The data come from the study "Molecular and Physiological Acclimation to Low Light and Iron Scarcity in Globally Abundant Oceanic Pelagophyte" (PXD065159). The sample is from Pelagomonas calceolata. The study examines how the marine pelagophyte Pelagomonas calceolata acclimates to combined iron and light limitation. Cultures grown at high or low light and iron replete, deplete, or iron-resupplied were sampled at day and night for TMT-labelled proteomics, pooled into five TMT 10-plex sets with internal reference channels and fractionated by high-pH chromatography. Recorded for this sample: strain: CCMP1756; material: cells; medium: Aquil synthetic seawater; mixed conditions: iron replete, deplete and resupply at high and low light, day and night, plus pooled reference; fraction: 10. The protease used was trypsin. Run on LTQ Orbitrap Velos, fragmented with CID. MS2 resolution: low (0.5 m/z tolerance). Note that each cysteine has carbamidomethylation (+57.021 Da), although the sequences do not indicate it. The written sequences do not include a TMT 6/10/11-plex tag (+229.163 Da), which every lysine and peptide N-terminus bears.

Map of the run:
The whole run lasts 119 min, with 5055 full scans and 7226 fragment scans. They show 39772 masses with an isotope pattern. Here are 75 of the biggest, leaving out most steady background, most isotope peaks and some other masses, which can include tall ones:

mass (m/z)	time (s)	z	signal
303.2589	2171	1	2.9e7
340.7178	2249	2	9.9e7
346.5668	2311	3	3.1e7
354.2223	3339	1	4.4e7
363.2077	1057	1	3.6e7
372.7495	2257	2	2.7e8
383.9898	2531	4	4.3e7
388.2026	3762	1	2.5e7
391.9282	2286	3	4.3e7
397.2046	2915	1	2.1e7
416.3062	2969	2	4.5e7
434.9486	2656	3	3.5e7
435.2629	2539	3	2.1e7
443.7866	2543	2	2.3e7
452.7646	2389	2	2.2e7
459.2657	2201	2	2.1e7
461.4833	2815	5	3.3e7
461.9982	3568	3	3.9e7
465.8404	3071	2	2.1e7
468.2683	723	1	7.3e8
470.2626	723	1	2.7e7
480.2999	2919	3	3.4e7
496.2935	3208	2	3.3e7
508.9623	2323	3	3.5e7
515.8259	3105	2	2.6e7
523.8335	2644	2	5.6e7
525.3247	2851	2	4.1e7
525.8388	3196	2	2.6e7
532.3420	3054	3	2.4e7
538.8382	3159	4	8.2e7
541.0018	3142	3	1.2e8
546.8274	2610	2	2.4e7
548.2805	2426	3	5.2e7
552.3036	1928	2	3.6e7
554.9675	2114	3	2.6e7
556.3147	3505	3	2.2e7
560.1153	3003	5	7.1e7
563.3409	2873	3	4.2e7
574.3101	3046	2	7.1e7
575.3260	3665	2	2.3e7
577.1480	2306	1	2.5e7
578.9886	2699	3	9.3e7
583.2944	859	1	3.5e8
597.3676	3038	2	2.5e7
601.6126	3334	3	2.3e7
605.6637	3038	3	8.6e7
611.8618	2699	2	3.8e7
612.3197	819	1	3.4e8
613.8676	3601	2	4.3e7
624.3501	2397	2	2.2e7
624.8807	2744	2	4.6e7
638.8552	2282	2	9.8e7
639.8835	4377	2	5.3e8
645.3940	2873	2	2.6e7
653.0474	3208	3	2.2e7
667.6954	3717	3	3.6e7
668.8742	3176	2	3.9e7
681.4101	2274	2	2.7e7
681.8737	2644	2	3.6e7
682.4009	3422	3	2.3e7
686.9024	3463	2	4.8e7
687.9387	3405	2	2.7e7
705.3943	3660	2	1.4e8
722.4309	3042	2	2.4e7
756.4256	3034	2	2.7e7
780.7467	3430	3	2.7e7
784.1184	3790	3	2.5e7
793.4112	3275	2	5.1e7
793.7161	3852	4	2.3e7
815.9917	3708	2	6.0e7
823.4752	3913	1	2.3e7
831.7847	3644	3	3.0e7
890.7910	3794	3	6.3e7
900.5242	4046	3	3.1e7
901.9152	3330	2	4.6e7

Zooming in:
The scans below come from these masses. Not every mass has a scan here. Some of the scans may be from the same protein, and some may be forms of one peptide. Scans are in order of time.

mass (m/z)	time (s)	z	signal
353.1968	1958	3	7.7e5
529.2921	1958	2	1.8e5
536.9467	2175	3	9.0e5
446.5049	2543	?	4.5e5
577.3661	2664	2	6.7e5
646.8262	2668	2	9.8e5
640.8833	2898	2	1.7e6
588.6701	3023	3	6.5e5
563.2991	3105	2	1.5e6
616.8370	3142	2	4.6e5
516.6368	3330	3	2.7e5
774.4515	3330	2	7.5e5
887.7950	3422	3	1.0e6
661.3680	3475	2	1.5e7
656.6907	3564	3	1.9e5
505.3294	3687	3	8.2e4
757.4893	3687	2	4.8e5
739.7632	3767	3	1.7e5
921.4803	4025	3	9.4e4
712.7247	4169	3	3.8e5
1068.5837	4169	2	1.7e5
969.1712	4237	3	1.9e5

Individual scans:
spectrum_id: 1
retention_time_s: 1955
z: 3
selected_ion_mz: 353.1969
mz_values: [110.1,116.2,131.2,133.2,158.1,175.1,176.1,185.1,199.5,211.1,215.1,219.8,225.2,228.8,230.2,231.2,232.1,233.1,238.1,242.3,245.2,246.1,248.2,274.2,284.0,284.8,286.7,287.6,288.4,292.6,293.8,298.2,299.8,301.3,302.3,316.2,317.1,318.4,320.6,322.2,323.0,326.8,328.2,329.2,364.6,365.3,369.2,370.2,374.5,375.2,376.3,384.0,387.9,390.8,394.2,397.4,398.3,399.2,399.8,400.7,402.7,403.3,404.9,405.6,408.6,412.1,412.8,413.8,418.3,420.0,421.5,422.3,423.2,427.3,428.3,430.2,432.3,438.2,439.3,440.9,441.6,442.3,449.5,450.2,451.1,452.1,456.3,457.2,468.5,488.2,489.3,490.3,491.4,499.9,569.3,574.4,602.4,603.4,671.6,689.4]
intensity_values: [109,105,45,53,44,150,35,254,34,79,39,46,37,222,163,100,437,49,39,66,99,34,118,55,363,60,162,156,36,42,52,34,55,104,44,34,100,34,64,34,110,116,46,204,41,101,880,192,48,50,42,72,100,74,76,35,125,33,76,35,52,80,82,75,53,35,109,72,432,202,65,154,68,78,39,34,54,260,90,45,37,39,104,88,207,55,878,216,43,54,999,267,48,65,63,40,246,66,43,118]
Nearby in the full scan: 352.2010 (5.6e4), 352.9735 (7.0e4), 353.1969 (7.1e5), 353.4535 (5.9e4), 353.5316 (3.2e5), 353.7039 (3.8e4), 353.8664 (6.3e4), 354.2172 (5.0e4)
Best hit: VCISHGR
P(correct): 0.99
From: Proline iminopeptidase (PECAL_3P22630, A0A8J2WY68)
Matched peaks:
110.1 Imm-H
175.1 y1
228.8 y4^2
232.1 y2
301.3 a1
329.2 b1
365.3 y6^2
369.2 y3
370.2 y3+i
404.9 b5-H2O^2
438.2 y4-H2O
439.3 y4-H2O+i
456.3 y4
457.2 y4+i
489.3 b2
490.3 b2+i
569.3 y5
574.4 a3
602.4 b3
603.4 b3+i
689.4 b4

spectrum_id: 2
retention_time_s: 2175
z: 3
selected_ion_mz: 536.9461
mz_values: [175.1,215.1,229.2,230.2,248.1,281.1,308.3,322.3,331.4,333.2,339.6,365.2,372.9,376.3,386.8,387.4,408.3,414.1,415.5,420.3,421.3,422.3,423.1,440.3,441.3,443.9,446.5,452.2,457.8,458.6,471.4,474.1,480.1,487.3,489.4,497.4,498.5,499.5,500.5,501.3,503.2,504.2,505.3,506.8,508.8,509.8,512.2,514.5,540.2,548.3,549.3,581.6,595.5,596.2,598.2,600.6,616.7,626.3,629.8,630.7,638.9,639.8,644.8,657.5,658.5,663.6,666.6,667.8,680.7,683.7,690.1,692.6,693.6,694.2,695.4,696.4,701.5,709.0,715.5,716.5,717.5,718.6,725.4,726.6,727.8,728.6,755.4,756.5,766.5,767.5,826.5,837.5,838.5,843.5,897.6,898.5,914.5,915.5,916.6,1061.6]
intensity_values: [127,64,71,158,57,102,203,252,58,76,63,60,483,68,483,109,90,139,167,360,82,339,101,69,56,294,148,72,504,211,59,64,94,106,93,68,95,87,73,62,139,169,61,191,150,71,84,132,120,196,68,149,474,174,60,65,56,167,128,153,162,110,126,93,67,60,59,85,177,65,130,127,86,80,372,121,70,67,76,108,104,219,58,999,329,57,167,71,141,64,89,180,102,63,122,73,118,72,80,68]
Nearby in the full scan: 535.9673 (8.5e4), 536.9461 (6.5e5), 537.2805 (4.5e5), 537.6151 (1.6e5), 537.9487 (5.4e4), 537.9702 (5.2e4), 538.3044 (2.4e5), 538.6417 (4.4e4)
Best hit: ARGEEAAFQSTGR
P(correct): 0.99
From: NADP-dependent oxidoreductase domain-containing protein (PECAL_2P10720, A0A8J2SHK1)
Matched peaks:
175.1 y1
229.2 b2^2
322.3 b4^2
333.2 y3
386.8 b5^2
420.3 y4
421.3 y4+i
422.3 b6^2
440.3 b2-NH3
457.8 b7^2
497.4 b3-NH3
514.5 b3
548.3 y5
549.3 y5+i
595.5 b9^2
629.8 b10-H2O^2
638.9 b10^2
695.4 y6
696.4 y6+i
755.4 b5-NH3
756.5 b5-NH3+i
766.5 y7
767.5 y7+i
837.5 y8
838.5 y8+i
843.5 b6
914.5 b7
915.5 b7+i
1061.6 b8

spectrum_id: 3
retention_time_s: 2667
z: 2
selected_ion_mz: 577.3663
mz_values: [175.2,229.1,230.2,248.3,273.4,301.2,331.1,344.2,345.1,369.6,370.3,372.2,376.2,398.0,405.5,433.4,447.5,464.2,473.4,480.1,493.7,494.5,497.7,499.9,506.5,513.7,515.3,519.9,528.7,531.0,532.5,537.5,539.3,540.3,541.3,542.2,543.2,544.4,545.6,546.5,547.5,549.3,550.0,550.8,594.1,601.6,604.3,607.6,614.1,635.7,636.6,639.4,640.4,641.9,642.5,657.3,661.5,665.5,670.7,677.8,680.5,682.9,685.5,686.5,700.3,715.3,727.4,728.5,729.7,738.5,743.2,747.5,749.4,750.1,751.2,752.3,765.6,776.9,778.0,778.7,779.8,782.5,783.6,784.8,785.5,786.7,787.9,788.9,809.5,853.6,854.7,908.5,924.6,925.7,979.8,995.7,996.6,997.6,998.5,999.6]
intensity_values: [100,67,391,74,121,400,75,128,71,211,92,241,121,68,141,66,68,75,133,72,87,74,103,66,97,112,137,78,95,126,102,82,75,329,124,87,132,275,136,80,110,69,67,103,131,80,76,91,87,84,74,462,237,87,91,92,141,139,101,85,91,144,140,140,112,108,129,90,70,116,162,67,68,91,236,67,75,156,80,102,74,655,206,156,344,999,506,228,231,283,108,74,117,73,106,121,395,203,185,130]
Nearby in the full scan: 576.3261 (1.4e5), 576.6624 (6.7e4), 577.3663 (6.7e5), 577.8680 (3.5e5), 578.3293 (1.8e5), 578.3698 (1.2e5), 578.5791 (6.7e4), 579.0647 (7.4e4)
Best hit: AAPAVVAVAR
P(correct): 0.99
From: Uncharacterized protein (PECAL_3P08620, A0A8J2WYD9)
Matched peaks:
175.2 y1
229.1 y2-NH3
301.2 b1
344.2 a2
372.2 b2
515.3 y5
540.3 b4
541.3 b4+i
639.4 b5
640.4 b5+i
685.5 y7
738.5 b6
782.5 y8
783.6 y8+i
809.5 b7
853.6 y9
854.7 y9+i
908.5 b8

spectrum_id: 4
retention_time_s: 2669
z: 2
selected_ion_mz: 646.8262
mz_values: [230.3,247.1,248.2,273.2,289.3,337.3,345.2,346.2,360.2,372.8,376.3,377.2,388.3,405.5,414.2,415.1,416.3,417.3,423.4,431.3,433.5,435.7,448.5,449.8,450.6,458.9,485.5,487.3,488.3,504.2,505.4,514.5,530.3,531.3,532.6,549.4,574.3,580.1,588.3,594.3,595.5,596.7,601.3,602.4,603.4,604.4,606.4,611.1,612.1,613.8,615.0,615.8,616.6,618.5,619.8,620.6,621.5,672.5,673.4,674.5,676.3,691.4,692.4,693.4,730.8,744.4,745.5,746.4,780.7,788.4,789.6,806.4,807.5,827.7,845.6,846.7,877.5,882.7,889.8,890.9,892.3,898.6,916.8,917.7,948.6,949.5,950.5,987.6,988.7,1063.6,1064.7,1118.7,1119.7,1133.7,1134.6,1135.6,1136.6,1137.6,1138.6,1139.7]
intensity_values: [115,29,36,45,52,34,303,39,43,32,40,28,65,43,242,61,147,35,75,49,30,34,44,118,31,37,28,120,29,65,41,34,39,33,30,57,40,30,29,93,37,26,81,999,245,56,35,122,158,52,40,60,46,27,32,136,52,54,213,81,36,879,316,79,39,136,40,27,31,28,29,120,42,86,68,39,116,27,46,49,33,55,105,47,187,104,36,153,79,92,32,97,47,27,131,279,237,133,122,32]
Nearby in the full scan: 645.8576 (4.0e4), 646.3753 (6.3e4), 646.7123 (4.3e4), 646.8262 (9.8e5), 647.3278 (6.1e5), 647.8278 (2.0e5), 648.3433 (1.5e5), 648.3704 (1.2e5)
Best hit: DAADAATAAMR
P(correct): 0.99
From: Uncharacterized protein (PECAL_3P08620, A0A8J2WYD9)
Matched peaks:
345.2 b1
360.2 y3-NH3
377.2 y3
388.3 a2
416.3 b2
417.3 b2+i
487.3 b3
488.3 b3+i
549.4 y5
574.3 a4
602.4 b4
673.4 b5 or y7-H2O
691.4 y7
692.4 y7+i
744.4 b6
745.5 b6+i
788.4 y8-H2O
806.4 y8
807.5 y8+i
845.6 b7
846.7 b7+i
877.5 y9
898.6 b8-H2O
948.6 y10
949.5 y10+i
987.6 b9
988.7 b9+i
1118.7 b10
1119.7 b10+i

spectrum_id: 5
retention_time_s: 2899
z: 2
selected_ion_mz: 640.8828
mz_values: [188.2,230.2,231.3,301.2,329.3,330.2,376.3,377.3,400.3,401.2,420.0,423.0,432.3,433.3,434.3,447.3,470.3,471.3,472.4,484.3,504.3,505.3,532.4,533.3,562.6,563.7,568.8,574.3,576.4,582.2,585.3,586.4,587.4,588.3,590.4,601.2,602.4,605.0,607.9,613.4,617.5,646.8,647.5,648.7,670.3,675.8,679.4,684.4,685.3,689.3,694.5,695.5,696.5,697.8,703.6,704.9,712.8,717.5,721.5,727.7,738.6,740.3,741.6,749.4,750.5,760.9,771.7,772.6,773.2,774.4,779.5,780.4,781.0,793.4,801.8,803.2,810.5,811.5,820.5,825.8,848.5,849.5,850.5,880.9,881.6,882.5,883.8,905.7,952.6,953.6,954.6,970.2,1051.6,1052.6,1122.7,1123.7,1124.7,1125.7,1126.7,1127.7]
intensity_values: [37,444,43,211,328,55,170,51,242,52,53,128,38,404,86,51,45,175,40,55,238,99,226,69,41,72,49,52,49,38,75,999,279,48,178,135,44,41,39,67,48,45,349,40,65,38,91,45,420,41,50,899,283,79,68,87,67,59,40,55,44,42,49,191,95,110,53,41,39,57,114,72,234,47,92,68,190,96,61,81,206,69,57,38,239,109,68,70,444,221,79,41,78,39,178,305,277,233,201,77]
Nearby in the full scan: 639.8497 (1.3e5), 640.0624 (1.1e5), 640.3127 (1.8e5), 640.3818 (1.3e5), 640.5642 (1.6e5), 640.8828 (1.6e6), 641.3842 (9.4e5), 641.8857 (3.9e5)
Best hit: VAADYVGK
P(correct): 0.99
From: protein disulfide-isomerase (PECAL_4P27180, A0A8J2X553)
Matched peaks:
301.2 a1
329.3 b1
376.3 y1
377.3 y1+i
400.3 b2
401.2 b2+i
433.3 y2
434.3 y2+i
471.3 b3
472.4 b3+i
532.4 y3
533.3 y3+i
586.4 b4
587.4 b4+i
695.5 y4
696.5 y4+i
749.4 b5
750.5 b5+i
810.5 y5
811.5 y5+i
848.5 b6
849.5 b6+i
881.6 y6
882.5 y6+i
952.6 y7
953.6 y7+i

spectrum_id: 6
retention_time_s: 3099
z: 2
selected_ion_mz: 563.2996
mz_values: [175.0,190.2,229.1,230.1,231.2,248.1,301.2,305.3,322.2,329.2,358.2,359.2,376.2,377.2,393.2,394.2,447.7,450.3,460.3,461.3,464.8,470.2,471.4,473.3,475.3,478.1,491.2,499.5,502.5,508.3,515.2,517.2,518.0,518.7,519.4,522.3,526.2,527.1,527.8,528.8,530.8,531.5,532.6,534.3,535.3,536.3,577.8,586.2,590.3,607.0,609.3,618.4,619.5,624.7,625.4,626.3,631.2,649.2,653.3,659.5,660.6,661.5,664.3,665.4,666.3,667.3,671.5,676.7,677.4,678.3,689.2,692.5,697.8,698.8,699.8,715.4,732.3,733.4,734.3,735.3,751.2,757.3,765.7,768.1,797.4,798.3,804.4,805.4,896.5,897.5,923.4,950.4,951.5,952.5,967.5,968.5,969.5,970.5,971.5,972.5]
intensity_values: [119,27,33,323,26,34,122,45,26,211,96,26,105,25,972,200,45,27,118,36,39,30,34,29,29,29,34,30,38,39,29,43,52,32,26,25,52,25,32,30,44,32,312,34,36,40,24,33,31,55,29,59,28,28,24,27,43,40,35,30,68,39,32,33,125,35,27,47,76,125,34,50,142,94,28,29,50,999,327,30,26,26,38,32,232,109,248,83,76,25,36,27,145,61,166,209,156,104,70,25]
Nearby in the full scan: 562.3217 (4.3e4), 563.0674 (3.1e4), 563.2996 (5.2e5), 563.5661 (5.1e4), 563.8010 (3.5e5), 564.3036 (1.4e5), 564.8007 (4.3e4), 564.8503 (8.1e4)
Best hit: VMGTDAFR
P(correct): 0.99
From: ABC transporter domain-containing protein (PECAL_2P26330, A0A8J2SKG5)
Matched peaks:
175.0 y1
301.2 a1
322.2 y2
329.2 b1
376.2 y3-NH3
377.2 y3-NH3+i
393.2 y3
394.2 y3+i
460.3 b2
461.3 b2+i
491.2 y4-NH3
508.3 y4
517.2 b3
609.3 y5
618.4 b4
619.5 b4+i
666.3 y6
667.3 y6+i
715.4 b5-H2O
733.4 b5
734.3 b5+i
797.4 y7
798.3 y7+i
804.4 b6
805.4 b6+i
951.5 b7
952.5 b7+i

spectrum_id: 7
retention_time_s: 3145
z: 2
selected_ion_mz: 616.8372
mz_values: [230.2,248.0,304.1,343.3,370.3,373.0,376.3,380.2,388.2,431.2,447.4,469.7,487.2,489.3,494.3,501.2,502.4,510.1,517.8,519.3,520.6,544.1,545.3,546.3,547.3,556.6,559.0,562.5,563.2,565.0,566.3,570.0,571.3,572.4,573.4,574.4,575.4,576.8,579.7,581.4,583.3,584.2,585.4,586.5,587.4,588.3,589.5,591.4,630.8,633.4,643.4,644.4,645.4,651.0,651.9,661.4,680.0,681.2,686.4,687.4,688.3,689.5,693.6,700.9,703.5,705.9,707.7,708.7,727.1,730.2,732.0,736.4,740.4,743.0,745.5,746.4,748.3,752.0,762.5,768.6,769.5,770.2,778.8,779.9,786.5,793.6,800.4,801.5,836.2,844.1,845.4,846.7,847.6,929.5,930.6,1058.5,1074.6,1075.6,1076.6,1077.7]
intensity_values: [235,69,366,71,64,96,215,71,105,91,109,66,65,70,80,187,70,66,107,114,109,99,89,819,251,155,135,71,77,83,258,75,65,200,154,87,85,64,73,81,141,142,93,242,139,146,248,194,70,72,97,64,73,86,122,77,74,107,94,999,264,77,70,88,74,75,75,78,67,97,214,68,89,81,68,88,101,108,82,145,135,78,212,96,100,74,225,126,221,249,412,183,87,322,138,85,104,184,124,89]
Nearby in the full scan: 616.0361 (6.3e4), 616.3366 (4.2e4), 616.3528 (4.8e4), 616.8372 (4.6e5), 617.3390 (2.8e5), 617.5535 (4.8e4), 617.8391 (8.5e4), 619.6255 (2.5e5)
Best hit: SALADLEER
P(correct): 0.99
From: U3 small nucleolar RNA-associated protein 6 N-terminal domain-containing protein (PECAL_5P07120, A0A8J2X2J0)
Matched peaks:
304.1 y2
370.3 b2-H2O
388.2 b2
501.2 b3
502.4 b3+i
546.3 y4
547.3 y4+i
572.4 b4
661.4 y5
687.4 b5
688.3 b5+i
800.4 b6
801.5 b6+i
845.4 y7
929.5 b7
930.6 b7+i
1058.5 b8

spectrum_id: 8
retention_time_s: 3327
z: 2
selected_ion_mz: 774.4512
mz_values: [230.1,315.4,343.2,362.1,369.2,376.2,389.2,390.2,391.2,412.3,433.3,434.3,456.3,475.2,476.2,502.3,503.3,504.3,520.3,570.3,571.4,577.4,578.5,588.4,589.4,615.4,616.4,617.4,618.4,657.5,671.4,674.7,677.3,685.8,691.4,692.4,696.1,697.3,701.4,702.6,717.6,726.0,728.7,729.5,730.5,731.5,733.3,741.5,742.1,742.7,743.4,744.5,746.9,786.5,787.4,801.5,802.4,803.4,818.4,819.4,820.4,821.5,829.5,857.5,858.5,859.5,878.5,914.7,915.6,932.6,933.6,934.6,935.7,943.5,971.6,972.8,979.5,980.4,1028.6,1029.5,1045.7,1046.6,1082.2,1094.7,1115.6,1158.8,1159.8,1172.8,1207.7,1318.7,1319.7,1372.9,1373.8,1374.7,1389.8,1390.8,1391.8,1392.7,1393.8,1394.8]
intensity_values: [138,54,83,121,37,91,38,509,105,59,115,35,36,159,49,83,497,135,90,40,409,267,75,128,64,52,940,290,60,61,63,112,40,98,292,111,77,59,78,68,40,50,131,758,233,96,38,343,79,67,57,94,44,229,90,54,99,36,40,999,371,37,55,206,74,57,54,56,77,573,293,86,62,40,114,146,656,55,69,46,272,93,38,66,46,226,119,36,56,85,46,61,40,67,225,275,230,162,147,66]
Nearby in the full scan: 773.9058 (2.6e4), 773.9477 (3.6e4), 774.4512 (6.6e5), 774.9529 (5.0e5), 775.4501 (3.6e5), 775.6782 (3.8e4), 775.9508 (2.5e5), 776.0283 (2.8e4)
Best hit: CLLLGANGSGK
P(correct): 0.99
From: ABC transporter domain-containing protein (PECAL_2P26330, A0A8J2SKG5)
Matched peaks:
376.2 y1
390.2 b1
391.2 b1+i
433.3 y2
434.3 y2+i
475.2 a2
502.3 y3-H2O
503.3 b2
504.3 b2+i
520.3 y3
577.4 y4
578.5 y4+i
588.4 a3
616.4 b3
617.4 b3+i
691.4 y5
692.4 y5+i
701.4 a4
729.5 b4
730.5 b4+i
744.5 y6-H2O
786.5 b5
787.4 b5+i
801.5 y7-H2O
819.4 y7
820.4 y7+i
829.5 a6
857.5 b6
858.5 b6+i
932.6 y8
933.6 y8+i
971.6 b7
1028.6 b8
1029.5 b8+i
1045.7 y9
1046.6 y9+i
1115.6 b9
1158.8 y10
1159.8 y10+i
1172.8 b10

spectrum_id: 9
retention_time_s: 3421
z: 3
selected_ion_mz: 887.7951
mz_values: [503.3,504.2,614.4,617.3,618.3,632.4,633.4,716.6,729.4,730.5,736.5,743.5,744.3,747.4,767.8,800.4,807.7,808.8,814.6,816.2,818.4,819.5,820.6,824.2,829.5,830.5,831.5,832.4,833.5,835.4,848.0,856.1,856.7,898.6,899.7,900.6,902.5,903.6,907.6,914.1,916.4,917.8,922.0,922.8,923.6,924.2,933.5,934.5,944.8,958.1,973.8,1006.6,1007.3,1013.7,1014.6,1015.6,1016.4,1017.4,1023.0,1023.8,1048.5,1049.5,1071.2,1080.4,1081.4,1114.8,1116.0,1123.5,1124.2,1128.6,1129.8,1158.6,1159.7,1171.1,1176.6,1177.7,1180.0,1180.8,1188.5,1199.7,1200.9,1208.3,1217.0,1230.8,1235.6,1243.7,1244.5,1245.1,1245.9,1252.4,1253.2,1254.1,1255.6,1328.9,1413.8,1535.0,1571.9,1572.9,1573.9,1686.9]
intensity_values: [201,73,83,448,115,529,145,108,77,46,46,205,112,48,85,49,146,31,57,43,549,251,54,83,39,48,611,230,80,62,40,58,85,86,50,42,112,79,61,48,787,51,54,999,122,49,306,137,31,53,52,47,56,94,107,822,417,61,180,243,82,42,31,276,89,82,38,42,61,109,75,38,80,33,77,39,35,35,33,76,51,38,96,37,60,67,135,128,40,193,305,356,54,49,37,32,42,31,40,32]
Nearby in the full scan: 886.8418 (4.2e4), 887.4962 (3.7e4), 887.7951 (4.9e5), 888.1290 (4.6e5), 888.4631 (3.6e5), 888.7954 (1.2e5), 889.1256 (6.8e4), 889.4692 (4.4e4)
Best hit: GTNDVDAILKQDDADESLQR
P(correct): 0.99
From: Rho GDP-dissociation inhibitor (PECAL_2P26990, A0A8J2SLU9)
Matched peaks:
503.3 y4
504.2 y4+i
614.4 y5-H2O
617.3 b4
618.3 b4+i
632.4 y5
633.4 y5+i
729.4 y6-H2O
743.5 b10^2
747.4 y6
767.8 y11^2
800.4 y7-H2O
807.7 b11^2
818.4 y7
819.5 y7+i
824.2 y12^2
831.5 b6
832.4 b6+i
902.5 b7
903.6 b7+i
916.4 y14^2 or y8-NH3
922.8 b13^2
933.5 y8
934.5 y8+i
958.1 b14^2
1015.6 b15^2 or b8
1023.0 y16^2
1048.5 y9
1049.5 y9+i
1080.4 b16^2 or y17^2
1114.8 b17-H2O^2
1128.6 b9
1129.8 b9+i
1158.6 y10-H2O
1176.6 y10
1177.7 y10+i
1244.5 b19^2

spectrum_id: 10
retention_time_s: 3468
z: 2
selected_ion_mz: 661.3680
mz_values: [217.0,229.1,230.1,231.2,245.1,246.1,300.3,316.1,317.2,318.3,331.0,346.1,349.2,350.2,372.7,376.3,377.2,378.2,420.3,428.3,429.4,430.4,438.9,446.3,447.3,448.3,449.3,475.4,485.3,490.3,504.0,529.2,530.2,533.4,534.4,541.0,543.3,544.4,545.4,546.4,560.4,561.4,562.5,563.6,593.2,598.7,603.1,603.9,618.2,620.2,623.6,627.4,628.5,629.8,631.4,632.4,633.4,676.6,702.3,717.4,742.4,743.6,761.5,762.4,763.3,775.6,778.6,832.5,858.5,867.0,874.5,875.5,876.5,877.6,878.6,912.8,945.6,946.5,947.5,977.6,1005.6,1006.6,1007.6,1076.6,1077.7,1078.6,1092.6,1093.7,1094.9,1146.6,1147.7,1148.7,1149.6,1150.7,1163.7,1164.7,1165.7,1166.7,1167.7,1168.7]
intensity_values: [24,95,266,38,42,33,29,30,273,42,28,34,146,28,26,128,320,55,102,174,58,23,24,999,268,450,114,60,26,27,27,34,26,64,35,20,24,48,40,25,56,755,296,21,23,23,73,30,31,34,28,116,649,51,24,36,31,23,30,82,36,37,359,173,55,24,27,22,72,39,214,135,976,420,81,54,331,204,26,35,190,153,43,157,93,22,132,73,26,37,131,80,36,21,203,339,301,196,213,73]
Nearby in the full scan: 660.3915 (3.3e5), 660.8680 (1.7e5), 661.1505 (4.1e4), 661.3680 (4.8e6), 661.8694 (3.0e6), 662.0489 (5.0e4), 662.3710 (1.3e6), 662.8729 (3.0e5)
Best hit: FALVTDEAAR
P(correct): 0.99
From: protein disulfide-isomerase (PECAL_4P27180, A0A8J2X553)
Matched peaks:
229.1 y2-NH3
300.3 y3-NH3
317.2 y3
349.2 a1
377.2 b1
378.2 b1+i
420.3 a2
428.3 y4-H2O
429.4 y4-H2O+i
446.3 y4
447.3 y4+i
448.3 b2
449.3 b2+i
533.4 a3
561.4 b3 or y5
632.4 a4
761.5 y7
762.4 y7+i
858.5 b6-H2O
874.5 y8
875.5 y8+i
876.5 b6
877.6 b6+i
945.6 y9
946.5 y9+i
1005.6 b7
1006.6 b7+i
1076.6 b8
1077.7 b8+i
1147.7 b9
1148.7 b9+i

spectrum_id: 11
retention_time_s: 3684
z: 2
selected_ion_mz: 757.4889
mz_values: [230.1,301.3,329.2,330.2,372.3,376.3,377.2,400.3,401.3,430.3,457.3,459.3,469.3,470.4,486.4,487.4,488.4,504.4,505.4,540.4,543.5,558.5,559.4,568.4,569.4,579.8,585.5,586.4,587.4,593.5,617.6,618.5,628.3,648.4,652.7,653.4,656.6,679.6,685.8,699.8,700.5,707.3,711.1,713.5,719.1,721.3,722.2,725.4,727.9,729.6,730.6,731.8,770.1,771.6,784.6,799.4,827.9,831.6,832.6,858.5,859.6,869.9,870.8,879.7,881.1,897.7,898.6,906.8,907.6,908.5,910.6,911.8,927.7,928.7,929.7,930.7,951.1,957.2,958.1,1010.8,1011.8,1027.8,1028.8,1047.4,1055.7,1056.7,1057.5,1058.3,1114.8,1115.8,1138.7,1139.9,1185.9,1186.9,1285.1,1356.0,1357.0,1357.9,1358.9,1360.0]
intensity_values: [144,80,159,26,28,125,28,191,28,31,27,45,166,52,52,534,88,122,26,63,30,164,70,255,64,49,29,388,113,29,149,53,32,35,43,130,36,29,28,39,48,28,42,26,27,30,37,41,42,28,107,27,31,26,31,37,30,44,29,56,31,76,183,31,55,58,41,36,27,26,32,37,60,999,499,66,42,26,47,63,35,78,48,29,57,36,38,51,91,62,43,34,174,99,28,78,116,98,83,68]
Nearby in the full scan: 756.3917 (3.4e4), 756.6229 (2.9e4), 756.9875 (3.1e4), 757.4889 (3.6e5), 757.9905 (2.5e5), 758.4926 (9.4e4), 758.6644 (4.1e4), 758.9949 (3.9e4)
Best hit: VASVPTLLQK
P(correct): 0.99
From: SUI1 domain-containing protein (PCAL00307_LOCUS8768, A0A6S8TGH9)
Matched peaks:
301.3 a1
329.2 b1
372.3 a2
376.3 y1
377.2 y1+i
400.3 b2
401.3 b2+i
459.3 a3
469.3 b3-H2O
470.4 b3-H2O+i
486.4 y2-H2O
487.4 b3
488.4 b3+i
504.4 y2
505.4 y2+i
558.5 a4
568.4 b4-H2O
569.4 b4-H2O+i
586.4 b4
587.4 b4+i
617.6 y3
618.5 y3+i
713.5 y4-NH3
730.6 y4
784.6 b6
831.6 y5
832.6 y5+i
879.7 b7-H2O
897.7 b7
898.6 b7+i
910.6 y6-H2O
928.7 y6
929.7 y6+i
1027.8 y7
1028.8 y7+i
1114.8 y8
1115.8 y8+i
1138.7 b9
1139.9 b9+i
1185.9 y9
1186.9 y9+i

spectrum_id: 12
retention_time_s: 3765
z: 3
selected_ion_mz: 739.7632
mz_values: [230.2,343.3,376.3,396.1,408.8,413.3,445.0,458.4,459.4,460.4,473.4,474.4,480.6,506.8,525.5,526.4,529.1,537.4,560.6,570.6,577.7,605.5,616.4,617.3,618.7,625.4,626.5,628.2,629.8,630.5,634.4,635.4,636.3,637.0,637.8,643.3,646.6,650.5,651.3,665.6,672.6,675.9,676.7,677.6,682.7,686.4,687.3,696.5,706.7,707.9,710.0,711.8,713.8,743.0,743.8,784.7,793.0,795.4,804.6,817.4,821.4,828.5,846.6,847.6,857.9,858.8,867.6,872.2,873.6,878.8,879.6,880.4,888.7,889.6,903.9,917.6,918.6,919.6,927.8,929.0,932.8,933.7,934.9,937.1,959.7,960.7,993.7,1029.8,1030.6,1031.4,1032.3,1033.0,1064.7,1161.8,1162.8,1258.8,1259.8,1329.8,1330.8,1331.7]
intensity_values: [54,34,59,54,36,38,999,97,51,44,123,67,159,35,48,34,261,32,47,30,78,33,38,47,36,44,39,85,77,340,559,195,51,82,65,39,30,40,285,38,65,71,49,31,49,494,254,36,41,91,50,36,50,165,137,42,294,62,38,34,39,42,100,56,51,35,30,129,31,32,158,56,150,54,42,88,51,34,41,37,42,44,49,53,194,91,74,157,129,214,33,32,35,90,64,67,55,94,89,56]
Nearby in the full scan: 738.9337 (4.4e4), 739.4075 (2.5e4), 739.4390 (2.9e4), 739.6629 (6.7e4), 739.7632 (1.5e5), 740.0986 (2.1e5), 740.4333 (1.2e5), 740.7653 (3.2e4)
Best hit: VKSDAPPFALVPGASFR
P(correct): 0.99
From: FHA domain-containing protein (PCAL00307_LOCUS4727, A0A7S3ZNZ0)
Matched peaks:
445.0 b4^2
480.6 b5^2 or y4
529.1 b6^2
537.4 y5
616.4 y6-H2O
634.4 y6
635.4 y6+i
651.3 b8^2
665.6 y13^2
686.4 b9^2
743.0 b10^2
793.0 b11^2
846.6 y8
847.6 y8+i
888.7 b4
889.6 b4+i
917.6 y9
918.6 y9+i
959.7 b5
960.7 b5+i
1064.7 y10
1161.8 y11
1162.8 y11+i
1258.8 y12
1259.8 y12+i
1329.8 y13
1330.8 y13+i

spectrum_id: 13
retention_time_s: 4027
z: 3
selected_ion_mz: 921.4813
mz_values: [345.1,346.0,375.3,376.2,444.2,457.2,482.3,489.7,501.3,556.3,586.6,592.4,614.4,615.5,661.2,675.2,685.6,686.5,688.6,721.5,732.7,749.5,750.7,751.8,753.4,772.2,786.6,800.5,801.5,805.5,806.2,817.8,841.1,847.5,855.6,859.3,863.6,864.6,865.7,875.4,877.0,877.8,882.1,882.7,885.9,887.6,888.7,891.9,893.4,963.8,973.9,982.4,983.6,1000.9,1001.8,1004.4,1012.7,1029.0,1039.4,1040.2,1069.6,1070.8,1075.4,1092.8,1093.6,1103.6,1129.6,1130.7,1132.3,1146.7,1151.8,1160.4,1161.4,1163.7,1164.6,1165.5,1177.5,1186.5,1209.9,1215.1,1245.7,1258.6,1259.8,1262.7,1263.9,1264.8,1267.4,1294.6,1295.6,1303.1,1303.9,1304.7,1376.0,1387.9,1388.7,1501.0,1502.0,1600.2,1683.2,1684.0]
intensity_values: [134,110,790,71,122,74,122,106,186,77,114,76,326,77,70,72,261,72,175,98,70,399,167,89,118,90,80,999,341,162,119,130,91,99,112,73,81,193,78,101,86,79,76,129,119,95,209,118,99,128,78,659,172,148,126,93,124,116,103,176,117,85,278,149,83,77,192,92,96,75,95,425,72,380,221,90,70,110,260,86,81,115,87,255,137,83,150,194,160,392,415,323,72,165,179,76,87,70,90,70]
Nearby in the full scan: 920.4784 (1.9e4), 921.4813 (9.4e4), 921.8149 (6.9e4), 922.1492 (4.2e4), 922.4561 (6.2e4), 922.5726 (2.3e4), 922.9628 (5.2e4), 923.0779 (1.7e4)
Best hit: DVGIADLSEEEIVAEVDKGCR
P(correct): 0.99
From: Protoporphyrinogen oxidase (PCAL00307_LOCUS19627, A0A7S4A5K4)
Matched peaks:
345.1 b1
375.3 y4^2
444.2 b2
482.3 y6^2
501.3 b3
614.4 b4
615.5 b4+i
685.6 b11-H2O^2 or b5
688.6 y10^2
749.5 y4
750.7 y4+i
800.5 b6 or b13^2
817.8 y12^2
847.5 y5-NH3
864.6 y5
865.7 y5+i
882.1 y13^2
982.4 y15^2
1075.4 y17^2
1129.6 b9
1130.7 b9+i
1146.7 y8-NH3
1160.4 y19^2
1163.7 y8
1164.6 y8+i
1186.5 b18^2
1209.9 y20^2
1245.7 y9-NH3
1258.6 b10
1259.8 b10+i
1262.7 y9
1294.6 b20^2
1376.0 y10
1501.0 b12
1502.0 b12+i

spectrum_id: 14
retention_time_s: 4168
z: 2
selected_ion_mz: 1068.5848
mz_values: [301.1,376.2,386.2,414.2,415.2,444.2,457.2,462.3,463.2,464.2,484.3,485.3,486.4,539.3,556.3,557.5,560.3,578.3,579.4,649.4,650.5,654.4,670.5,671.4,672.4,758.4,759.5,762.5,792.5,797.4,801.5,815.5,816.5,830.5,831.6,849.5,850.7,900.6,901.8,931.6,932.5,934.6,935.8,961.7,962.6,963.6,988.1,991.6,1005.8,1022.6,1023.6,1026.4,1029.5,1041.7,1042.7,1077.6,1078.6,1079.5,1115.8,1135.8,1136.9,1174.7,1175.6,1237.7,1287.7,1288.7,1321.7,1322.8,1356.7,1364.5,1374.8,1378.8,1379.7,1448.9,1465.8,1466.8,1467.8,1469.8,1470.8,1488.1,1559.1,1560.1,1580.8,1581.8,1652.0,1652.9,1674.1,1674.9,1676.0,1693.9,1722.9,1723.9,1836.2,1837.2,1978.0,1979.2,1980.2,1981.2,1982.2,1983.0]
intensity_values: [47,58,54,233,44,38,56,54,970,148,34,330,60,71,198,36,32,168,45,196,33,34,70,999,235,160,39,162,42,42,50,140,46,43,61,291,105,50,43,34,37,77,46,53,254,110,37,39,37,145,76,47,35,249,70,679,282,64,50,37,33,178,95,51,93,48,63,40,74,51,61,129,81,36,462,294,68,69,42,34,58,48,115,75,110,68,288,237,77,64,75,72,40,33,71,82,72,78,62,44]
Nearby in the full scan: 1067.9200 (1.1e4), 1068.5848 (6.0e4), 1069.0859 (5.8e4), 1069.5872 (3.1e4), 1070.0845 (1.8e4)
Best hit: ALAADSGFDPLSLADSK
P(correct): 0.99
From: Plastid light harvesting protein (PECAL_3P06740, A0A8J2SNR7)
Matched peaks:
301.1 b1
376.2 y1
414.2 b2
415.2 b2+i
463.2 y2
464.2 y2+i
485.3 b3
486.4 b3+i
556.3 b4
557.5 b4+i
560.3 y3-H2O
578.3 y3
579.4 y3+i
649.4 y4
650.5 y4+i
671.4 b5
672.4 b5+i
758.4 b6
759.5 b6+i
762.5 y5
797.4 b7-H2O
815.5 b7
816.5 b7+i
849.5 y6
850.7 y6+i
934.6 a8
962.6 y7 or b8
1041.7 y8-H2O
1077.6 b9
1078.6 b9+i
1174.7 y9
1175.6 y9+i
1287.7 b11
1288.7 b11+i
1321.7 y10
1322.8 y10+i
1356.7 b12-H2O
1374.8 b12
1378.8 y11
1379.7 y11+i
1465.8 y12
1466.8 y12+i
1469.8 b13-H2O
1470.8 b13-H2O+i
1580.8 y13
1581.8 y13+i
1652.0 y14
1652.9 y14+i
1674.1 b15
1674.9 b15+i
1722.9 y15
1723.9 y15+i

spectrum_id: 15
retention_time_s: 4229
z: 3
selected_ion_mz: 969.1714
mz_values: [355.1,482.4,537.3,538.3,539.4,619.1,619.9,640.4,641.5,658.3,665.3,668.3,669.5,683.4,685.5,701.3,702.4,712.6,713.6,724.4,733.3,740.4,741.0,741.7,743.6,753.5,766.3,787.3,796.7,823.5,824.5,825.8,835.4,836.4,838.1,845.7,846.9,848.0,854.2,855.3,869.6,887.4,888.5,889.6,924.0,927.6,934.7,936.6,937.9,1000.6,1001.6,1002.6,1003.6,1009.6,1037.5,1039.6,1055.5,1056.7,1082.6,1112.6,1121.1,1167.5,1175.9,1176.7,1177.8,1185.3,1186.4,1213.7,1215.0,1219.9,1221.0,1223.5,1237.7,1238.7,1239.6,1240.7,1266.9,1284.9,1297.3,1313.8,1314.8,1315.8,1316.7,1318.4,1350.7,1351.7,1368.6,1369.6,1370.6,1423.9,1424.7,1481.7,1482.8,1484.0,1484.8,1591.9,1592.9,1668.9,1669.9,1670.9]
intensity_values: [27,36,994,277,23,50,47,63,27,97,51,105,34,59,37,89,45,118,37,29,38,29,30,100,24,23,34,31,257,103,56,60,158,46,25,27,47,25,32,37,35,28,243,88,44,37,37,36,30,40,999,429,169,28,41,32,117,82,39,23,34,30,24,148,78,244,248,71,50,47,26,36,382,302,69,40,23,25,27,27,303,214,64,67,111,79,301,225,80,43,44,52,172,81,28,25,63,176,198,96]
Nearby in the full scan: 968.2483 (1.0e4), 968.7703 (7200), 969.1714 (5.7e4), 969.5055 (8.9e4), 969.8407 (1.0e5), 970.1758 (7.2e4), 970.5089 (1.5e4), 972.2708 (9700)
Best hit: ELPTAFLPDTPAWPTSEGTQPPAPR
P(correct): 0.99
From: Uncharacterized protein (PECAL_1P09330, A0A8J2SAB7)
Matched peaks:
537.3 y5
538.3 y5+i
665.3 y6
712.6 y13^2
796.7 y15^2
823.5 y8
824.5 y8+i
835.4 b13^2
846.9 y16^2
888.5 b6
889.6 b6+i
1001.6 b7
1002.6 b7+i
1009.6 y19^2
1039.6 y10
1121.1 b19^2
1185.3 b20^2
1213.7 b9
1237.7 y12
1238.7 y12+i
1314.8 b10
1315.8 b10+i
1482.8 b12
1484.0 b12+i
1591.9 y15
1668.9 b13
1669.9 b13+i

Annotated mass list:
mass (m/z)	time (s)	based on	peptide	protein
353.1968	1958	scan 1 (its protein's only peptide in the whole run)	VCISHGR	Proline iminopeptidase (A0A8J2WY68) (rests on one peptide)
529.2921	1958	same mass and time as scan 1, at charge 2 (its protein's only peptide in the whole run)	VCISHGR	Proline iminopeptidase (A0A8J2WY68) (rests on one peptide)
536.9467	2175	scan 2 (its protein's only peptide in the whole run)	ARGEEAAFQSTGR	NADP-dependent oxidoreductase domain-containing protein (A0A8J2SHK1) (rests on one peptide)
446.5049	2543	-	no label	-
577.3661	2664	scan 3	AAPAVVAVAR	Uncharacterized protein (A0A8J2WYD9)
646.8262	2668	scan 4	DAADAATAAMR	Uncharacterized protein (A0A8J2WYD9)
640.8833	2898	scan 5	VAADYVGK	protein disulfide-isomerase (A0A8J2X553)
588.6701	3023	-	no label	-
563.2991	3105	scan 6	VMGTDAFR	ABC transporter domain-containing protein (A0A8J2SKG5)
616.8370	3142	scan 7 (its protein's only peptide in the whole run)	SALADLEER	U3 small nucleolar RNA-associated protein 6 N-terminal domain-containing protein (A0A8J2X2J0) (rests on one peptide)
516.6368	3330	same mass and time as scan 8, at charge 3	CLLLGANGSGK	ABC transporter domain-containing protein (A0A8J2SKG5)
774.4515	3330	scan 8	CLLLGANGSGK	ABC transporter domain-containing protein (A0A8J2SKG5)
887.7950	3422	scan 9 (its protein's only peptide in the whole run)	GTNDVDAILKQDDADESLQR	Rho GDP-dissociation inhibitor (A0A8J2SLU9) (rests on one peptide)
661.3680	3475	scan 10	FALVTDEAAR	protein disulfide-isomerase (A0A8J2X553)
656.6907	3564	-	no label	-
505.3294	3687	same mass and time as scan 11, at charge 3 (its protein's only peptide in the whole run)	VASVPTLLQK	SUI1 domain-containing protein (A0A6S8TGH9) (rests on one peptide)
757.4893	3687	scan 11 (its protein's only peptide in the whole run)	VASVPTLLQK	SUI1 domain-containing protein (A0A6S8TGH9) (rests on one peptide)
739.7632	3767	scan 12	VKSDAPPFALVPGASFR	FHA domain-containing protein (A0A7S3ZNZ0)
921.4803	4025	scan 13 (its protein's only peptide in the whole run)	DVGIADLSEEEIVAEVDKGCR	Protoporphyrinogen oxidase (A0A7S4A5K4) (rests on one peptide)
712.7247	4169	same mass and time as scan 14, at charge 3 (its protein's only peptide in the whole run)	ALAADSGFDPLSLADSK	Plastid light harvesting protein (A0A8J2SNR7) (rests on one peptide)
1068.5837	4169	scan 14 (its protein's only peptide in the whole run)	ALAADSGFDPLSLADSK	Plastid light harvesting protein (A0A8J2SNR7) (rests on one peptide)
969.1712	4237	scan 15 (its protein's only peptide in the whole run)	ELPTAFLPDTPAWPTSEGTQPPAPR	Uncharacterized protein (A0A8J2SAB7) (rests on one peptide)

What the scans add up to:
- Scans 3 and 4: 2 peptides of Uncharacterized protein (PECAL_3P08620, A0A8J2WYD9). These scans cover residues 70-79 and 515-525 of its 1004 residues.
- Scans 5 and 10: 2 peptides of protein disulfide-isomerase (PECAL_4P27180, A0A8J2X553). These scans cover residues 151-160 and 257-264 of its 466 residues.
- Scans 6 and 8: 2 peptides of ABC transporter domain-containing protein (PECAL_2P26330, A0A8J2SKG5). These scans cover residues 79-89 and 109-116 of its 341 residues.